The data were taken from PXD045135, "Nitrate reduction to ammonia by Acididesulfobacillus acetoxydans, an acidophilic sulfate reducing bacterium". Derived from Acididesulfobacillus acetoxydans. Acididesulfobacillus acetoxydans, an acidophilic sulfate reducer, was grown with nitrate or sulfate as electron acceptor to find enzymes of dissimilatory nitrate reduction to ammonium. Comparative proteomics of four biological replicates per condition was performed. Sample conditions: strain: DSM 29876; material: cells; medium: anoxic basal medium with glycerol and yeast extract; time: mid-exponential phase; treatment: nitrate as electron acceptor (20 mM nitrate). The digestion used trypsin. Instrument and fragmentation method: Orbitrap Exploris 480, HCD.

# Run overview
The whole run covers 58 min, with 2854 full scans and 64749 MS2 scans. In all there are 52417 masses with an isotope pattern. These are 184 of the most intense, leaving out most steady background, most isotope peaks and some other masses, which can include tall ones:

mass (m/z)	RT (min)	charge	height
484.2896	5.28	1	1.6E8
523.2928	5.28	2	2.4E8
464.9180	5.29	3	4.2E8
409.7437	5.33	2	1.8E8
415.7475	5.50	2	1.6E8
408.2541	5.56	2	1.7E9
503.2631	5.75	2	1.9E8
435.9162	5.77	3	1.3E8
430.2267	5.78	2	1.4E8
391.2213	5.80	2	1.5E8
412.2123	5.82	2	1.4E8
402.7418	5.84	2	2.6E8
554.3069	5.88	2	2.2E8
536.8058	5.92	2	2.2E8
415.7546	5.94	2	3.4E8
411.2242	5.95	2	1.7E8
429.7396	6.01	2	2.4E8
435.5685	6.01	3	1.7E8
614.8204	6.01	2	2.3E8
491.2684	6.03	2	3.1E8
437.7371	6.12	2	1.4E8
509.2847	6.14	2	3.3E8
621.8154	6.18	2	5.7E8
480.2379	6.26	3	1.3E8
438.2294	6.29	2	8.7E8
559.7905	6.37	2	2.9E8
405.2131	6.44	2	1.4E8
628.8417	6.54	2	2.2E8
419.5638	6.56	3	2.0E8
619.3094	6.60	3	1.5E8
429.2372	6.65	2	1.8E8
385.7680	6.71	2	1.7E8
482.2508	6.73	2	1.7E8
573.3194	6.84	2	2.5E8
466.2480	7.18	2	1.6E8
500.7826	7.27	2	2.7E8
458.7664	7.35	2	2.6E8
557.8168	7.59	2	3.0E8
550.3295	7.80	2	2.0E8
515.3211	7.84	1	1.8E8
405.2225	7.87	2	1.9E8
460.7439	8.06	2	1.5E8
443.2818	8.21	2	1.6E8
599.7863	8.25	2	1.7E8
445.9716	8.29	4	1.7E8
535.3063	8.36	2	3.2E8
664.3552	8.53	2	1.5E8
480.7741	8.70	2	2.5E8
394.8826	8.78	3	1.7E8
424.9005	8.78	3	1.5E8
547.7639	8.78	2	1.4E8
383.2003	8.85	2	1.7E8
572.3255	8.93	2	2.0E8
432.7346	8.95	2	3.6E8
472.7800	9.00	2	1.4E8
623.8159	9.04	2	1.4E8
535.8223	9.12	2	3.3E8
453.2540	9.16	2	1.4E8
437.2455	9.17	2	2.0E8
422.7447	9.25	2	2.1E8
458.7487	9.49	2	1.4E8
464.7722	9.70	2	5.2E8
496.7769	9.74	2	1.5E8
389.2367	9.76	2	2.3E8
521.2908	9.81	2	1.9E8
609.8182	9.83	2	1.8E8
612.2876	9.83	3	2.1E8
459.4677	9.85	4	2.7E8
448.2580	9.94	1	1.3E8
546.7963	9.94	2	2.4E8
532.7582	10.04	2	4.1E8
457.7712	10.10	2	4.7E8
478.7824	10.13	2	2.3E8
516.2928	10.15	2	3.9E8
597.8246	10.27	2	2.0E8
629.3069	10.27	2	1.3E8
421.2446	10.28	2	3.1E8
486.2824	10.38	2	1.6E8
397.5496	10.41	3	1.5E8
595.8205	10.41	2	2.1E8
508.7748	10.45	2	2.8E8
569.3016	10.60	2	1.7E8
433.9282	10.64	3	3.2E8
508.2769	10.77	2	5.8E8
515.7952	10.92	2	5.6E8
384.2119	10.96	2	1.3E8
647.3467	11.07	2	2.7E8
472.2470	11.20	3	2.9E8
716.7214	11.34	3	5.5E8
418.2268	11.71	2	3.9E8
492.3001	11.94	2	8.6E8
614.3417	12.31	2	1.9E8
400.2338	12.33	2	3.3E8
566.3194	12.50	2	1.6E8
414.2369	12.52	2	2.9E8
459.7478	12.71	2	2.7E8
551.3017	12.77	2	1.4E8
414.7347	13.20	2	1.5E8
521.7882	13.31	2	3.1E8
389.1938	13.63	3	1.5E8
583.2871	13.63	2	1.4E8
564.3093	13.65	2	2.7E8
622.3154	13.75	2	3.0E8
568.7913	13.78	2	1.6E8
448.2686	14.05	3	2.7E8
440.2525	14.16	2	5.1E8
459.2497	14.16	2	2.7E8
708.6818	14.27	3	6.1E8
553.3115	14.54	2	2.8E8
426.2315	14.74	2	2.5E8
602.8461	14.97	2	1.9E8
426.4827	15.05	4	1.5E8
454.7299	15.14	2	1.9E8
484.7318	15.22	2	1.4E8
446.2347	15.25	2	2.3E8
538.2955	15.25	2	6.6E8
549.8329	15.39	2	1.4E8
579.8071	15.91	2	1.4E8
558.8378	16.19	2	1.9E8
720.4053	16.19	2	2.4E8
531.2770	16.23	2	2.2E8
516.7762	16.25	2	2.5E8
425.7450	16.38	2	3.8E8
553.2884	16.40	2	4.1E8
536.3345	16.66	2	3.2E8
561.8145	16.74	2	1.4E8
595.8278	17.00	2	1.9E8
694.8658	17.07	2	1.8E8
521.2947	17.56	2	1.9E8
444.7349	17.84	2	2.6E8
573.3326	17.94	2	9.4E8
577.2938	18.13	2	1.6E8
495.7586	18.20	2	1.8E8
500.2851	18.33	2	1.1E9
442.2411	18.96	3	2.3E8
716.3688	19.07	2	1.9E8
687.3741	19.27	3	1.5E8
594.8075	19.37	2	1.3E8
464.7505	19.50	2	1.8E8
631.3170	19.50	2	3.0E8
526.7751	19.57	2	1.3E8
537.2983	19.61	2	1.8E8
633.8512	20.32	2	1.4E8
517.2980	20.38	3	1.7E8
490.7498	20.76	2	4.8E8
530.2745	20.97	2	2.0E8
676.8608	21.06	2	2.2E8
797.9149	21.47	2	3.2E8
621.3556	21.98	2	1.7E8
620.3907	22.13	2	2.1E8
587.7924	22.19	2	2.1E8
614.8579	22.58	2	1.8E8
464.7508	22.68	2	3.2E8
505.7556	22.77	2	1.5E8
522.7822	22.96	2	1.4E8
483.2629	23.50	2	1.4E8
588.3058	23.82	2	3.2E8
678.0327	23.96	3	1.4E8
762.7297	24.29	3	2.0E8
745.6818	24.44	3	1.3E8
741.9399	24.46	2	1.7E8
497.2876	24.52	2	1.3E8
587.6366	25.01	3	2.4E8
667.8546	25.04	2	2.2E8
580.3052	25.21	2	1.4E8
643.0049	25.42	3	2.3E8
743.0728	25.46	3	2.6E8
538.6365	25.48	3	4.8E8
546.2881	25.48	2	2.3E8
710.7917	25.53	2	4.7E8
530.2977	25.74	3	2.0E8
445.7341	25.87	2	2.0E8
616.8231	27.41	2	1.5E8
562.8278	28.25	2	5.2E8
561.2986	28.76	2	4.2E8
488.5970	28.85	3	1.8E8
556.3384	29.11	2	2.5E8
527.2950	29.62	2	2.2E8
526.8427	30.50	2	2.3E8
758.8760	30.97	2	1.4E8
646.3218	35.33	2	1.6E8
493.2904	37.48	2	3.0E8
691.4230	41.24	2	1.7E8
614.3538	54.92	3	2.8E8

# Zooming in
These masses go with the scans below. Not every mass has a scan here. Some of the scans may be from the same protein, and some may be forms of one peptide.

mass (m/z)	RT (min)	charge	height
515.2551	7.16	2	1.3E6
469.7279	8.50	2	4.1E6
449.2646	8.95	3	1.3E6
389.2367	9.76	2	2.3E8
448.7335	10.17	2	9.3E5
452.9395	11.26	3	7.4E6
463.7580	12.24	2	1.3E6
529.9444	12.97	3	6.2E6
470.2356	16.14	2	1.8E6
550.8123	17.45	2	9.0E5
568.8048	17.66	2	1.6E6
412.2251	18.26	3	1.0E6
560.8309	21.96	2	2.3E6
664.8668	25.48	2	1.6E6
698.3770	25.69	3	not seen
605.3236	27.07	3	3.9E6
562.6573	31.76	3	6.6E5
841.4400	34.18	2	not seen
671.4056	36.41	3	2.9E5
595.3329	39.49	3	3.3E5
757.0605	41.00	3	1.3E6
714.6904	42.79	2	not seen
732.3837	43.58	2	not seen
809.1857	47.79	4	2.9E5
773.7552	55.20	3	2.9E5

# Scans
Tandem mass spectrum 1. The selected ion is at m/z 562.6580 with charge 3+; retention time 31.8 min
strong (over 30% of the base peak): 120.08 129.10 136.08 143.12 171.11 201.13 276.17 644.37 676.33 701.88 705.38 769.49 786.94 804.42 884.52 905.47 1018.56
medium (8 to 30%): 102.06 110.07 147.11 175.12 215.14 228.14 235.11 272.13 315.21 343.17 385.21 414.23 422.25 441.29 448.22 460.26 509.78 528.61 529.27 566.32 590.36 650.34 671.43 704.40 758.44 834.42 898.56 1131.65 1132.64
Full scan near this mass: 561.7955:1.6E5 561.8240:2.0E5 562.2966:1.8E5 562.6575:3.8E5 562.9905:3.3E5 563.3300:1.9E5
Best match: LGLDGVILTKLDGDTR
Confidence in the match: very strong
Close rivals: none found
From: Signal recognition particle protein (ffh, A0A8S0XCP6)
Annotation:
a2	143.12
b2	171.11
y1	175.12
internal-LT	215.14
internal-DGV	272.13
y2	276.17
y4	448.22
y9^2+	509.78
y10^2+	566.32
y12^2+	644.37
y6	676.33
y13^2+	701.88
y15^2+	786.94
y7	804.42
y8	905.47
y9	1018.56
y10	1131.65

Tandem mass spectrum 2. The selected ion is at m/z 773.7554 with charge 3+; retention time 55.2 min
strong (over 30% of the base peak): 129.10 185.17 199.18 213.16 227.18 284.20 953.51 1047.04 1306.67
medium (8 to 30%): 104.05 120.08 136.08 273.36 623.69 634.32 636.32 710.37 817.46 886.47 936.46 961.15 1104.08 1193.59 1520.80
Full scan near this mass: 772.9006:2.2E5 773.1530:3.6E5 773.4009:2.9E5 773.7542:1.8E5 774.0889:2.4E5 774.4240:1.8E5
Best match: ILGMGDVLTLIEKAQQAFDEK
Confidence in the match: strong
Close rivals: none found
From: Signal recognition particle protein (ffh, A0A8S0XCP6)
Annotation:
immonium M	104.05
immonium F	120.08
y1-H2O	129.10
internal-VL-CO	185.17
a2	199.18
internal-VL	213.16
b2	227.18
b3	284.20
y19^2+	1047.04
y10	1193.59
y11	1306.67
y13	1520.80

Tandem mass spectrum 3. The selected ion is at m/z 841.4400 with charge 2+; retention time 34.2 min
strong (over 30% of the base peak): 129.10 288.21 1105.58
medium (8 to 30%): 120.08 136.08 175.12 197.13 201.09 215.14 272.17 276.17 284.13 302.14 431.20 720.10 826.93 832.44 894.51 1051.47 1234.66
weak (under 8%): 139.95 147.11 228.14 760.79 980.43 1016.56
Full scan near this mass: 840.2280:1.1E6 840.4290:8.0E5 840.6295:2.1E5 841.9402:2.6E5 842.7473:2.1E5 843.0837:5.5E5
Best match: AETFKPDLVFMDIR
Confidence in the match: strong
Close rivals: none found
From: Stage 0 sporulation protein A homolog (DEACI_0415, A0A8S0W6N8)
Annotation:
immonium F	120.08
y1	175.12
b2	201.09
internal-FK	276.17
b3-H2O	284.13
y2	288.21
b3	302.14
b4-H2O	431.20
y9	1105.58

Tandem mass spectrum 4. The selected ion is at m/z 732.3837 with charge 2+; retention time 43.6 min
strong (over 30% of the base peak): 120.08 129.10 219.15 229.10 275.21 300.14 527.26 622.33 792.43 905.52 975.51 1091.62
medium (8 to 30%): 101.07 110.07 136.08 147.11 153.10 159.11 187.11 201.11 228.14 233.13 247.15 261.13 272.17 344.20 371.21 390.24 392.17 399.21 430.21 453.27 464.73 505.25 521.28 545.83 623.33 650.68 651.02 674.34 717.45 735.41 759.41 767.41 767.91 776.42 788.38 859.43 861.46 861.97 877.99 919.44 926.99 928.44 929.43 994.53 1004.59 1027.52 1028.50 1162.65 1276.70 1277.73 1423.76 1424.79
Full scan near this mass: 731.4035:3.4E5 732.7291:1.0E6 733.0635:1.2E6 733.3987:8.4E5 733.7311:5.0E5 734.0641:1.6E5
Best match: no peptide assigned
Some peaks fit a peptide that may have been co-isolated: VFPMAVQFNASVIGLTMDKK (3+), giving y1 147.11, b2 247.15, b3 344.20, y3 390.24, y4 521.28, y6 735.41, y7 792.43, y10 1091.62, y11 1162.65, y12 1276.70, y13 1423.76

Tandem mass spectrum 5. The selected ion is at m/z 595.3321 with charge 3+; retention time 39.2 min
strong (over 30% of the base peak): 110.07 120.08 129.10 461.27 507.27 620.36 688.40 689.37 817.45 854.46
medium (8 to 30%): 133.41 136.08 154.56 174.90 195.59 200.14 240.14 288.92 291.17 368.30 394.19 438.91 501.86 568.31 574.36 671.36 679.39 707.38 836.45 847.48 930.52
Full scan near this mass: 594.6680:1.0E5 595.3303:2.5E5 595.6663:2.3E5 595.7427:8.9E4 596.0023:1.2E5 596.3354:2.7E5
Best match: HQQILSFIENLGIGSK
Confidence in the match: very strong
Close rivals: none found
From: Bacterial regulatory s, gntR protein (DEACI_1973, A0A8S0Y3P3)
Annotation:
immonium H	110.07
immonium F	120.08
y1-H2O	129.10
y3	291.17
b3	394.19
y5	461.27
b4	507.27
y6	574.36
b5	620.36
y7	688.40
b6-H2O	689.37
b6	707.38
y8	817.45
b7-H2O	836.45
b7	854.46

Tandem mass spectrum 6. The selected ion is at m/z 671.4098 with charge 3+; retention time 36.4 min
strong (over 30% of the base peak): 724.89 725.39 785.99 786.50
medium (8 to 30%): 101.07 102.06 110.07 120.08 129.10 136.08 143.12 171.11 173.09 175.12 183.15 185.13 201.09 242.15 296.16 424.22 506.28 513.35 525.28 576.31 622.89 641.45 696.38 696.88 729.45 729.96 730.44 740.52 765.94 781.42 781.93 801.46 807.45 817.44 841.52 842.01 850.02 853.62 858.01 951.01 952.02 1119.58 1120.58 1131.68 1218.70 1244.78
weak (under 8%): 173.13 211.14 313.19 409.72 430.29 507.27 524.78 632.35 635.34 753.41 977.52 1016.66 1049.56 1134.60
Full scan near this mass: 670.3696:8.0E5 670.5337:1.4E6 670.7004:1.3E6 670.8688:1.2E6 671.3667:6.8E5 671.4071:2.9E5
Best match: EALQLNVLDYLVKPIRK
Confidence in the match: very strong
Close rivals: none found
From: Stage 0 sporulation protein A homolog (DEACI_0415, A0A8S0W6N8)
Annotation:
immonium Q	101.07
a1	102.06
y1-H2O	129.10
immonium Y	136.08
a2	173.09
b2	201.09
b3-H2O	296.16
b4-H2O	424.22
y4	513.35
y10^2+	622.89
y5	641.45
y12^2+	729.45
y6	740.52
y13^2+	785.99
y14-NH3^2+	841.52
y14^2+	850.02
y7	853.62
y8	1016.66
y9	1131.68
y10	1244.78

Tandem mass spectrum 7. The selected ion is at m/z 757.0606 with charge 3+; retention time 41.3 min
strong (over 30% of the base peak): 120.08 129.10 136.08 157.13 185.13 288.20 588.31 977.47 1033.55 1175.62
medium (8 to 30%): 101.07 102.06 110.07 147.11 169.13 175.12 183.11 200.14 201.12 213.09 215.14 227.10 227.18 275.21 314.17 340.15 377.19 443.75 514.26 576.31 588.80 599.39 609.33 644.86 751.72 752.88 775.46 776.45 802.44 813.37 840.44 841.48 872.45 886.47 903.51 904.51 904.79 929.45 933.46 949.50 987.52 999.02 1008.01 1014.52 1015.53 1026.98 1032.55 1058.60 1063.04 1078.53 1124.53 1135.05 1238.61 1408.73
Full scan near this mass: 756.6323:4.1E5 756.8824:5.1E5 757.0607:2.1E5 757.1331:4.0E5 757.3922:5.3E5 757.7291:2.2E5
Best match: KQEFSLEDFLEQMQQLKK
Confidence in the match: strong
Close rivals: none found
From: Signal recognition particle protein (ffh, A0A8S0XCP6)
Annotation:
immonium Q	101.07
immonium E	102.06
immonium F	120.08
y1-H2O	129.10
y1	147.11
y2	275.21
y7-NH3^2+	443.75
y6	775.46
b13^2+	813.37
y7-NH3	886.47
y7	903.51
y7 M+1	904.51
y15-H2O^2+	933.46
b8	977.47
y8-H2O	1014.52
y8-NH3	1015.53
y8	1032.55
y8 M+1	1033.55
b9	1124.53

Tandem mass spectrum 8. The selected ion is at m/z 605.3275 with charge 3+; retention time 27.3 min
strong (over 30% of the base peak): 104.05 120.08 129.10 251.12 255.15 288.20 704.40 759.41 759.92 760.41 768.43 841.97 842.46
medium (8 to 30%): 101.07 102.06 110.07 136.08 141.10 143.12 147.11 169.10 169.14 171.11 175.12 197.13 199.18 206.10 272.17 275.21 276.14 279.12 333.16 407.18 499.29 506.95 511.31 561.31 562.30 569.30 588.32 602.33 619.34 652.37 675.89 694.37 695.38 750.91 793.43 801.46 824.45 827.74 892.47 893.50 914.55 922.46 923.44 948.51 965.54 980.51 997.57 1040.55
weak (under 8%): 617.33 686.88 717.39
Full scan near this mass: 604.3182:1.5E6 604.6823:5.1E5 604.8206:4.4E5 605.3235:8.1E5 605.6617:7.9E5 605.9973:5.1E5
Best match: MFQGLSEKLQETFKK
Confidence in the match: very strong
Close rivals: none found
From: Signal recognition particle protein (ffh, A0A8S0XCP6)
Annotation:
immonium Q	101.07
immonium E	102.06
immonium M	104.05
immonium F	120.08
y1-H2O	129.10
internal-GL-CO	143.12
y1	147.11
internal-GL	171.11
a2	251.12
y2	275.21
internal-FQ	276.14
b2	279.12
internal-FQG	333.16
b3	407.18
internal-EKLQ	499.29
y8^2+	511.31
y10^2+	619.34
y5	652.37
y11^2+	675.89
y12-H2O^2+	695.38
y12^2+	704.40
y13-H2O^2+	759.41
y13-NH3^2+	759.92
y13^2+	768.43
y14^2+	841.97
y7	893.50

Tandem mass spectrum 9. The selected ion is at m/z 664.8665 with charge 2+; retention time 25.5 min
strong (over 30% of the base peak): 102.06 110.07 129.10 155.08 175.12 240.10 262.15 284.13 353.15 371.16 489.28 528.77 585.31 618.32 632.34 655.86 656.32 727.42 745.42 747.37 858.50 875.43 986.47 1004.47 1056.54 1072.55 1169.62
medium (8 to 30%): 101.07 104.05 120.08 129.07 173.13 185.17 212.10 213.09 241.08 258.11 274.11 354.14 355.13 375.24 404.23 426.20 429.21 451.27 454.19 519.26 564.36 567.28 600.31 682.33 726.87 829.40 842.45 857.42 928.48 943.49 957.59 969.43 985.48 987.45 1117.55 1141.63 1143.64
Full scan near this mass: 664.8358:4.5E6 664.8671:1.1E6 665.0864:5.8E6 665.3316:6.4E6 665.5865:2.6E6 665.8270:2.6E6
Best match: QGADVLIIDTAGR
Confidence in the match: very strong
Close rivals: none found
From: Signal recognition particle protein (ffh, A0A8S0XCP6)
Annotation:
a1	101.07
y1	175.12
b3-NH3	240.10
b4-H2O	354.14
b4-NH3	355.13
y4	404.23
b5-NH3	454.19
y5	519.26
b6-NH3	567.28
y6	632.34
p-H2O^2+	655.86
y7-H2O	727.42
y7	745.42
y8	858.50
y11	1143.64
Likely interfering peptide: VKDAHMFVGALPGESIEQEENISR (4+), giving y2 262.15, y3 375.24, y4 489.28, y5 618.32, b6 682.33, y6 747.37, b7 829.40, y7 875.43, b8 928.48, y8 1004.47, b10 1056.54, y9 1117.55, b11 1169.62

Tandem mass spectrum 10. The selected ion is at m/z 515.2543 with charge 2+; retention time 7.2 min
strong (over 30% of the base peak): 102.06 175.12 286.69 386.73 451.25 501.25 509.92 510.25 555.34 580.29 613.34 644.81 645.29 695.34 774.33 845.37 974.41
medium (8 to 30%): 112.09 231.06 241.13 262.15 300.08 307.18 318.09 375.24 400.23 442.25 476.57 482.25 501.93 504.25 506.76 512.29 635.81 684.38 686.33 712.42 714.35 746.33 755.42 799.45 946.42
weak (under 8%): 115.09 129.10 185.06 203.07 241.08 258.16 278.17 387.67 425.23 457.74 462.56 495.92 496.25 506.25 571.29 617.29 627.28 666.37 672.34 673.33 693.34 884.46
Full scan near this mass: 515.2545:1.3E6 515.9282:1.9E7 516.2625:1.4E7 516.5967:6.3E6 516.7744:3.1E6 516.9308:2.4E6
Best match: DDSVTHISR
Confidence in the match: very strong
Close rivals: none found
From: Bacterial regulatory s, gntR protein (DEACI_1973, A0A8S0Y3P3)
Annotation:
immonium R-NH3	112.09
y1	175.12
a2	203.07
b2	231.06
y2	262.15
b3-H2O	300.08
y5^2+	307.18
b3	318.09
y3	375.24
y7^2+	400.23
y8^2+	457.74
p-H2O^2+	506.25
p-H2O^2+ M+1	506.76
y4	512.29
y5	613.34
y6	712.42
y7	799.45
Likely interfering peptide: TREEEEAELQRR (3+), giving b2 258.16, b5 645.29, b6 774.33, b7 845.37, b8 974.41

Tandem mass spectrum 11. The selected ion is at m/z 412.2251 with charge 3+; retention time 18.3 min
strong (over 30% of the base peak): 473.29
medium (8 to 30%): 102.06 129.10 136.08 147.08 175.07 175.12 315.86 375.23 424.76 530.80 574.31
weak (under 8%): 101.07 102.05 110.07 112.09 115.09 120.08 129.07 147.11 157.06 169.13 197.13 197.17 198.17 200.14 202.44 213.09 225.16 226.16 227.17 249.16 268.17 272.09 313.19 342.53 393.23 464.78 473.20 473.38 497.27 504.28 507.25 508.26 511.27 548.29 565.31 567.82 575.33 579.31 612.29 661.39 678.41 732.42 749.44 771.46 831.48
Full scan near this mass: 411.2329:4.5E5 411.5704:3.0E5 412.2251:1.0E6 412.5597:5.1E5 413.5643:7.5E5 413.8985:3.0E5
Best match: SSDPVAFSLRR
Confidence in the match: very strong
Close rivals: none found
From: Stage 0 sporulation protein A homolog (DEACI_0415, A0A8S0W6N8)
Annotation:
immonium R-NH3	112.09
immonium F	120.08
a2	147.08
b2-H2O	157.06
internal-PV-CO	169.13
b2	175.07
y1	175.12
internal-PV	197.13
internal-DP	213.09
internal-PVA	268.17
b3-H2O	272.09
y8^3+	315.86
y6^2+	375.23
y7^2+	424.76
y8-NH3^2+	464.78
y8^2+	473.29
y9^2+	530.80
y10-H2O^2+	565.31
y10^2+	574.31
y5-NH3	661.39
y5	678.41
y6-NH3	732.42
y6	749.44

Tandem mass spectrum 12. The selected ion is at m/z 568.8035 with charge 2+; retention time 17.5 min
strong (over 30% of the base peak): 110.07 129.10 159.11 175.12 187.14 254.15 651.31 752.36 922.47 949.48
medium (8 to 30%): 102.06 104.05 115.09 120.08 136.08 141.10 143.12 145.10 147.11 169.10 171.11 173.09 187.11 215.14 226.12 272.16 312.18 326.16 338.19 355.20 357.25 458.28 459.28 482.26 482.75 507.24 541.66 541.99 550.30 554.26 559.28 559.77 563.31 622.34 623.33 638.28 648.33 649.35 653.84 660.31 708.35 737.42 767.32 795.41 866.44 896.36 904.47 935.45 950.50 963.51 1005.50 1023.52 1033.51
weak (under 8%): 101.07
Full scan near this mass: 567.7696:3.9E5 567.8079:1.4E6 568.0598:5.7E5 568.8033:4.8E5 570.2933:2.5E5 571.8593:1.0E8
Best match: LTGLTPSEYR
Confidence in the match: very strong
Close rivals: none found
From: Stage 0 sporulation protein A homolog (DEACI_0415, A0A8S0W6N8)
Annotation:
immonium E	102.06
immonium Y	136.08
y1	175.12
a2	187.14
b2	215.14
b3-H2O	254.15
b3	272.16
y5^2+	326.16
y2	338.19
y4	554.26
y5	651.31
y6	752.36
y8-H2O	904.47
y8	922.47
y9-H2O	1005.50
y9	1023.52
Likely interfering peptide: AGLEEMGGMSR (2+), giving y5 507.24, y6 638.28, y7 767.32, y8 896.36

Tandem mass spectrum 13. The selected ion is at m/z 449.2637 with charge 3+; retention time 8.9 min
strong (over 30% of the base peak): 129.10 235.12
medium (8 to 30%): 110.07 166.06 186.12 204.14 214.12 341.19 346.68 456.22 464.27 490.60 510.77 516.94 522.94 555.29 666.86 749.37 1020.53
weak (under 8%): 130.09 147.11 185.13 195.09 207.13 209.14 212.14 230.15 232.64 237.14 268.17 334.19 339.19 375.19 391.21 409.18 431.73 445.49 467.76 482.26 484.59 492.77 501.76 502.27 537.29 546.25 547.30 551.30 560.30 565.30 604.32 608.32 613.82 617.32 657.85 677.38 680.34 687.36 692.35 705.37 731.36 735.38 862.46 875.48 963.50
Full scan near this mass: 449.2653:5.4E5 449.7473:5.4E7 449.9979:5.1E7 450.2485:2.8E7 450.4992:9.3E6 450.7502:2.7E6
Best match: unknown
Some peaks fit a peptide that may have been co-isolated: TKPHVNVGTIGHVDHGK (4+), giving y1 147.11, y2 204.14, b2 230.15, y3 341.19, y4 456.22, y5 555.29, y6 692.35, y7 749.37, y8 862.46, y9 963.50, y10 1020.53

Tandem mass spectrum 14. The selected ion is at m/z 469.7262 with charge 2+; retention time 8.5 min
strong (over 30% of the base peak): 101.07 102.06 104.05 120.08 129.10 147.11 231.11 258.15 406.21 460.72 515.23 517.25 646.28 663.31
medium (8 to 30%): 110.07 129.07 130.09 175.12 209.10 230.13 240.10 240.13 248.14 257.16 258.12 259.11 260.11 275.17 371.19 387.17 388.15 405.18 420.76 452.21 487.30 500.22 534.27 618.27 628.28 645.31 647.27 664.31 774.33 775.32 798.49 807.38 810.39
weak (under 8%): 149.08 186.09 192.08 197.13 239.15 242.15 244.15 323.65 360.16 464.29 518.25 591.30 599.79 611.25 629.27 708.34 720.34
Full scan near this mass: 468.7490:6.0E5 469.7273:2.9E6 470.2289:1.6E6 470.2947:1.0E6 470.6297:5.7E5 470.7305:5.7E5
Best match: QFEQMQK
Confidence in the match: very strong
Close rivals: none found
From: Signal recognition particle protein (ffh, A0A8S0XCP6)
Annotation:
a1	101.07
immonium E	102.06
immonium M	104.05
immonium F	120.08
y1-H2O	129.10
y1-NH3	130.09
y1	147.11
a2	248.14
y2-H2O	257.16
y2-NH3	258.15
b2-NH3	259.11
internal-QM	260.11
y2	275.17
y5-NH3^2+	323.65
b3-H2O	387.17
b3-NH3	388.15
b3	405.18
y3	406.21
p-H2O^2+	460.72
b4-H2O	515.23
y4-NH3	517.25
y4	534.27
y5-H2O	645.31
y5	663.31
b6-H2O	774.33
b6-NH3	775.32
y6	810.39

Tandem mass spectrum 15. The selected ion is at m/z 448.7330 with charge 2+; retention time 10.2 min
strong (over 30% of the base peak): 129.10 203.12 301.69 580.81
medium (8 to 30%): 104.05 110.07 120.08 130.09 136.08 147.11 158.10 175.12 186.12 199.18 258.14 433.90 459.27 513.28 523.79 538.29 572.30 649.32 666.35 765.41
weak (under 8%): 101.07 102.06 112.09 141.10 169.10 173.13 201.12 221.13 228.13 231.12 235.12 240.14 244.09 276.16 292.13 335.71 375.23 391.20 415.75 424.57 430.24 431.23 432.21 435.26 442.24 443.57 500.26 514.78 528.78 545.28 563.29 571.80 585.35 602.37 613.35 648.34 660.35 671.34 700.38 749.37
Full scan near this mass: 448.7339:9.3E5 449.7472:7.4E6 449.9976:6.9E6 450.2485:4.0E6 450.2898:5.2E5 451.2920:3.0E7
Best match: MVQYVEK
Confidence in the match: very strong
Close rivals: none found
From: Stage 0 sporulation protein A homolog (DEACI_0415, A0A8S0W6N8)
Annotation:
immonium Q	101.07
immonium E	102.06
immonium M	104.05
y1-H2O	129.10
y1-NH3	130.09
immonium Y	136.08
y1	147.11
a2	203.12
b2	231.12
y2-H2O	258.14
y2	276.16
y3	375.23
internal-VQY	391.20
y4	538.29
y5-H2O	648.34
y5-NH3	649.32
y5	666.35
y6	765.41

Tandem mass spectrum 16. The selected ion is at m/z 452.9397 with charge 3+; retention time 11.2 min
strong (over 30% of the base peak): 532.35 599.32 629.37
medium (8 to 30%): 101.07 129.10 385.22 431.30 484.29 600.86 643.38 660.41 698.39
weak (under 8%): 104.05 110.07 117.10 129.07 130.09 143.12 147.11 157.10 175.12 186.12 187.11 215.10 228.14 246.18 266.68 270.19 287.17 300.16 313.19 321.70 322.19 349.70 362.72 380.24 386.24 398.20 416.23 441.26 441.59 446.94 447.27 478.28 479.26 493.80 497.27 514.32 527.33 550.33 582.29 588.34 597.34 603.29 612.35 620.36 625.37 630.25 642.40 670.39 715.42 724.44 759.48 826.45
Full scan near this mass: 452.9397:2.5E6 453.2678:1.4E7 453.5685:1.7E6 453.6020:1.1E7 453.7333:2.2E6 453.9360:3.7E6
Best match: VGTIRIEGVKER
Confidence in the match: very strong
Close rivals: none found
From: Bacterial regulatory s, gntR protein (DEACI_1973, A0A8S0Y3P3)
Annotation:
a2	129.10
b2	157.10
y1	175.12
p-H2O^3+	446.94
p-NH3^3+	447.27
y8^2+	493.80
b5	527.33
y9^2+	550.33
y5	588.34
y10^2+	600.86
y11-H2O^2+	620.36
y11^2+	629.37
Likely interfering peptide: RIDVDVQTGKVK (3+), giving y1 147.11, y2 246.18, b2 270.19, b3 385.22, y4 431.30, b4 484.29, y5 532.35, b5 599.32, y6 660.41, b6 698.39, y7 759.48, b7 826.45

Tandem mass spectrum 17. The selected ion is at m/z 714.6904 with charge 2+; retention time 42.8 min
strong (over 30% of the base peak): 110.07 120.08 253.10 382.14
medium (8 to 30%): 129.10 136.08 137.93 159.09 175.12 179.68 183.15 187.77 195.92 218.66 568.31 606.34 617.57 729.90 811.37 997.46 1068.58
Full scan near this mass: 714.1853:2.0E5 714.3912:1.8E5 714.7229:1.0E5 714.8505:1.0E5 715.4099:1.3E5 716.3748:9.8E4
Best match: no reliable match

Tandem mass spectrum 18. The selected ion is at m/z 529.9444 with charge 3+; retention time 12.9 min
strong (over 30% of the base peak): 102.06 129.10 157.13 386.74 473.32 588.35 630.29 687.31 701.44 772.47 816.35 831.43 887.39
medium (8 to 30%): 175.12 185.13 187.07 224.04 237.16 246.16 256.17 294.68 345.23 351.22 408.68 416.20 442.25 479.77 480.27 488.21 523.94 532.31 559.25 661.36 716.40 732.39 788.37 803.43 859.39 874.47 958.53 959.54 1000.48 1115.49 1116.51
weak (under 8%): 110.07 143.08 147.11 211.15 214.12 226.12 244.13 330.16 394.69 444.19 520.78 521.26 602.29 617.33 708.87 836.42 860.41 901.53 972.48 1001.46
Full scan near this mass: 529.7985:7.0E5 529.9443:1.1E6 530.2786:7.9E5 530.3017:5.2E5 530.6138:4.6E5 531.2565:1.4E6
Best match: TRDDAAGEALDKVAR
Confidence in the match: very strong
Close rivals: none found
From: tRNA N6-adenosine threonylcarbamoyltransferase (tsaD, A0A8S0W2J0)
Annotation:
immonium E	102.06
internal-AA	143.08
y1	175.12
internal-DA	187.07
y4^2+	237.16
internal-DK	244.13
y2	246.16
y5^2+	294.68
y3	345.23
y6^2+	351.22
y7^2+	386.74
b8^2+	408.68
y8-H2O^2+	442.25
b9^2+	444.19
y4	473.32
y9^2+	479.77
b4	488.21
p-H2O^3+	523.94
b5	559.25
y5	588.35
a6	602.29
b6	630.29
b7	687.31
y6	701.44
y7	772.47
b8	816.35
a9	859.39
b9	887.39
y9	958.53
a10	972.48
b10	1000.48
Likely interfering peptide: ALAAAEANLSK (2+), giving y1 147.11, b2 185.13, b3 256.17, y5 532.31, y6 661.36, y7 732.39, y8 803.43, y9 874.47

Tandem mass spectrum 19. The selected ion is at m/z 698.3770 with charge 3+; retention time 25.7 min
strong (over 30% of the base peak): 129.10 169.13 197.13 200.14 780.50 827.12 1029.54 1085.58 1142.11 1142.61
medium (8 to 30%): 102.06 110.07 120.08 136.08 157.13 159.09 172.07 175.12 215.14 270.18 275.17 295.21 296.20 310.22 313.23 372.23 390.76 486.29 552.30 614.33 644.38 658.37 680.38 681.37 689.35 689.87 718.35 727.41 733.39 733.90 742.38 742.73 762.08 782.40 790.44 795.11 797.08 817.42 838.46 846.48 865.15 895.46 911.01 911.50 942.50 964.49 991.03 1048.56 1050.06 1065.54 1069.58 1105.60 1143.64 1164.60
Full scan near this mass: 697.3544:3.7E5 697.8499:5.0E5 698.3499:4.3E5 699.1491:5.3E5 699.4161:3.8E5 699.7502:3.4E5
Best match: NGTELLSHVISSQITTHQK
Confidence in the match: very strong
Close rivals: none found
From: tRNA N6-adenosine threonylcarbamoyltransferase (tsaD, A0A8S0W2J0)
Annotation:
immonium E	102.06
immonium H	110.07
y1-H2O	129.10
b2	172.07
y2	275.17
y5	614.33
y12-NH3^2+	681.37
y12^2+	689.87
y6	727.41
y13^2+	733.39
y13^2+ M+1	733.90
b15-NH3^2+	782.40
y7-NH3	838.46
y15^2+	846.48
y16^2+	911.01
y16^2+ M+1	911.50
y8	942.50
y9	1029.54
y10	1142.61
Likely interfering peptide: AKIPVIAVDRPAEGPIVTFVGRDNEK (4+), giving b2 200.14, b3 313.23, y6 718.35, y7 817.42, y8 964.49, y9 1065.54, y10 1164.60

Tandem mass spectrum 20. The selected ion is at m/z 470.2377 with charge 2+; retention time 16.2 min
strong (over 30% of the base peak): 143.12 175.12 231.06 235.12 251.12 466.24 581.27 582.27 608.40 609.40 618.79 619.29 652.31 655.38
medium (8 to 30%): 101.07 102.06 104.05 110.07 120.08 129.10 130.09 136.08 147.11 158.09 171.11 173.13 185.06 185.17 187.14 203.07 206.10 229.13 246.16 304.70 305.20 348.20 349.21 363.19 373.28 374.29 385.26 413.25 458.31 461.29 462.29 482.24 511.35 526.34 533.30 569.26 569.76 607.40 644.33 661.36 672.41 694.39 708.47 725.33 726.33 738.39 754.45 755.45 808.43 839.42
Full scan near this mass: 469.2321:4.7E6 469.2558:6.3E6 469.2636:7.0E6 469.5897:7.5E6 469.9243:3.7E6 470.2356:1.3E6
Best match: MFQGLSEK
Confidence in the match: strong
Close rivals: none found
From: Signal recognition particle protein (ffh, A0A8S0XCP6)
Annotation:
immonium Q	101.07
immonium E	102.06
immonium M	104.05
immonium F	120.08
y1-H2O	129.10
y1-NH3	130.09
y1	147.11
a2	251.12
y3	363.19
y5	533.30
y6-NH3	644.33
y6	661.36
y7	808.43
Likely interfering peptide: KGQVLEVADGYAR (3+), giving y1 175.12, y2 246.16, b4 413.25, y4 466.24, b5 526.34, y5 581.27, y6 652.31, b6 655.38, b7 754.45

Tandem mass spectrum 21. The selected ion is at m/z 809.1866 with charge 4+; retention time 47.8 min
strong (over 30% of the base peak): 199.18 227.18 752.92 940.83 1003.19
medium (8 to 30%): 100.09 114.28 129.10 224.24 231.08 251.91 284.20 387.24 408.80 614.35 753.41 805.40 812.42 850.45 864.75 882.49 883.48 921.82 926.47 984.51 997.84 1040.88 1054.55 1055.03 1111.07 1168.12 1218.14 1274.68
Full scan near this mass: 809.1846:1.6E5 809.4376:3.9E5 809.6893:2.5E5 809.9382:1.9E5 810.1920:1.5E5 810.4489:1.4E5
Best match: ILGMGDVLTLIEKAQQAFDEKKAAEMQQK
Confidence in the match: strong
Close rivals: none found
From: Signal recognition particle protein (ffh, A0A8S0XCP6)
Annotation:
y1-H2O	129.10
a2	199.18
b2	227.18
b3	284.20
y7	805.40
y21^3+	812.42
b9-H2O	882.49
y27^3+	1003.19
y28^3+	1040.88
y18^2+	1054.55
y19^2+	1111.07
y21^2+	1218.14
y22^2+	1274.68

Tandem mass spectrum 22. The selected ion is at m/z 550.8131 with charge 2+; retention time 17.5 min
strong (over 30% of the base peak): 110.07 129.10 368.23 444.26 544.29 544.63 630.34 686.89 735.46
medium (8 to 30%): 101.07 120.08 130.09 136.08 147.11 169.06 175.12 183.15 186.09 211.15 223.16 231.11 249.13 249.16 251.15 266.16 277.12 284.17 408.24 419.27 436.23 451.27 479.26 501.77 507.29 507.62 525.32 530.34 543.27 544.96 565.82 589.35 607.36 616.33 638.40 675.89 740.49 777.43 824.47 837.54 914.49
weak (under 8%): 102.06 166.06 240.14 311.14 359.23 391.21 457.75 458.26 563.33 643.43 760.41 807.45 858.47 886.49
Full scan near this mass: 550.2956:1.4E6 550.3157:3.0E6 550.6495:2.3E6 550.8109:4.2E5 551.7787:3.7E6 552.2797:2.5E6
Best match: YIQELLGHK
Confidence in the match: very strong
Close rivals: none found
From: Integrase (DEACI_0398, A0A8S0Y1V0)
Annotation:
immonium Q	101.07
immonium E	102.06
immonium H	110.07
y1-H2O	129.10
y1-NH3	130.09
immonium Y	136.08
y1	147.11
a2	249.16
y2-H2O	266.16
y2	284.17
b6	760.41
y7-NH3	807.45
y7	824.47
Likely interfering peptide: ANLHILDHPLIQHK (3+), giving b2 186.09, b4 436.23, y4 525.32, y5 638.40, y6 735.46, b7 777.43

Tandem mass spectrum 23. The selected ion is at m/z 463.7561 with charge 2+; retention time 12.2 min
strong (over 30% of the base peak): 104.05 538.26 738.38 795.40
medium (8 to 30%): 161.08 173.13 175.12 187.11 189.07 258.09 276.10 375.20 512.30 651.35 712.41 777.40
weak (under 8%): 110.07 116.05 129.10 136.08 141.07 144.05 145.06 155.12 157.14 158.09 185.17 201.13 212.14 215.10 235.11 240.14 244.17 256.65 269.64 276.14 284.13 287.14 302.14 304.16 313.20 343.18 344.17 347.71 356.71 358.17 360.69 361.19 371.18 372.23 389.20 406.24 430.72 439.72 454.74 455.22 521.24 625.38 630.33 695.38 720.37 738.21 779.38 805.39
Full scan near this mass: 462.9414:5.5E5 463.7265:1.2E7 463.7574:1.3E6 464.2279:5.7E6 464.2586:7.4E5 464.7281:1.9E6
Best match: DVSIHSLR
Confidence in the match: strong
Close rivals: none found
From: Integrase (DEACI_0398, A0A8S0Y1V0)
Annotation:
immonium H	110.07
y1-NH3	158.09
y1	175.12
a2	187.11
b2	215.10
y4^2+	256.65
b3-H2O	284.13
b3	302.14
y5^2+	313.20
y6-H2O^2+	347.71
y6^2+	356.71
y7^2+	406.24
y4	512.30
y5	625.38
y6-NH3	695.38
y6	712.41
Likely interfering peptide: MGSIYAER (2+), giving b2 189.07, b3 276.10, y2 304.16, y4 538.26, y5 651.35, y6 738.38, y7 795.40

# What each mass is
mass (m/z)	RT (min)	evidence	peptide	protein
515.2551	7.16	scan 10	DDSVTHISR	Bacterial regulatory s, gntR protein (A0A8S0Y3P3)
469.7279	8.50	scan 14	QFEQMQK	ffh
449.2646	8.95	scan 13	unknown	-
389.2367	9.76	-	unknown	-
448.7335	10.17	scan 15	MVQYVEK	Stage 0 sporulation protein A homolog (A0A8S0W6N8)
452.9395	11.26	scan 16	VGTIRIEGVKER	Bacterial regulatory s, gntR protein (A0A8S0Y3P3)
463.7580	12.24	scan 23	DVSIHSLR	Integrase (A0A8S0Y1V0)
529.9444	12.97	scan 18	TRDDAAGEALDKVAR	tsaD
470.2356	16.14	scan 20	MFQGLSEK	ffh
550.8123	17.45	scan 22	YIQELLGHK	Integrase (A0A8S0Y1V0)
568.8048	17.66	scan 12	LTGLTPSEYR	Stage 0 sporulation protein A homolog (A0A8S0W6N8)
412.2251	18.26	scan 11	SSDPVAFSLRR	Stage 0 sporulation protein A homolog (A0A8S0W6N8)
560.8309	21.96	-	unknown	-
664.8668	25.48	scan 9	QGADVLIIDTAGR	ffh
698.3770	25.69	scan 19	NGTELLSHVISSQITTHQK	tsaD
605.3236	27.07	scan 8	MFQGLSEKLQETFKK	ffh
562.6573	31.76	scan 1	LGLDGVILTKLDGDTR	ffh
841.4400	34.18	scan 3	AETFKPDLVFMDIR	Stage 0 sporulation protein A homolog (A0A8S0W6N8)
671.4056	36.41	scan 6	EALQLNVLDYLVKPIRK	Stage 0 sporulation protein A homolog (A0A8S0W6N8)
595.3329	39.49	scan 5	HQQILSFIENLGIGSK	Bacterial regulatory s, gntR protein (A0A8S0Y3P3)
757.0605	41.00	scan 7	KQEFSLEDFLEQMQQLKK	ffh
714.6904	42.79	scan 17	unknown	-
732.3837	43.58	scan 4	unknown	-
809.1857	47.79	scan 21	ILGMGDVLTLIEKAQQAFDEKKAAEMQQK	ffh
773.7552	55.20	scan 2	ILGMGDVLTLIEKAQQAFDEK	ffh

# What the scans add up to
- Scans 1, 2, 7, 8, 9, 14, 20 and 21: 8 peptides of Signal recognition particle protein (ffh, A0A8S0XCP6). These scans cover residues 1-15, 180-192, 238-253, 292-320, 323-340 and 414-420 of its 448 residues.
- Scans 3, 6, 11, 12 and 15: 5 peptides of Stage 0 sporulation protein A homolog (DEACI_0415, A0A8S0W6N8). These scans cover residues 68-81, 117-133, 217-227, 457-463 and 542-551 of its 561 residues.
- Scans 5, 10 and 16: 3 peptides of Bacterial regulatory s, gntR protein (DEACI_1973, A0A8S0Y3P3). These scans cover residues 6-21, 57-68 and 265-273 of its 438 residues.
- Scans 18 and 19: 2 peptides of tRNA N6-adenosine threonylcarbamoyltransferase (tsaD, A0A8S0W2J0). These scans cover residues 32-50 and 169-183 of its 346 residues.
- Scans 22 and 23: 2 peptides of Integrase (DEACI_0398, A0A8S0Y1V0). These scans cover residues 310-317 and 333-341 of its 371 residues.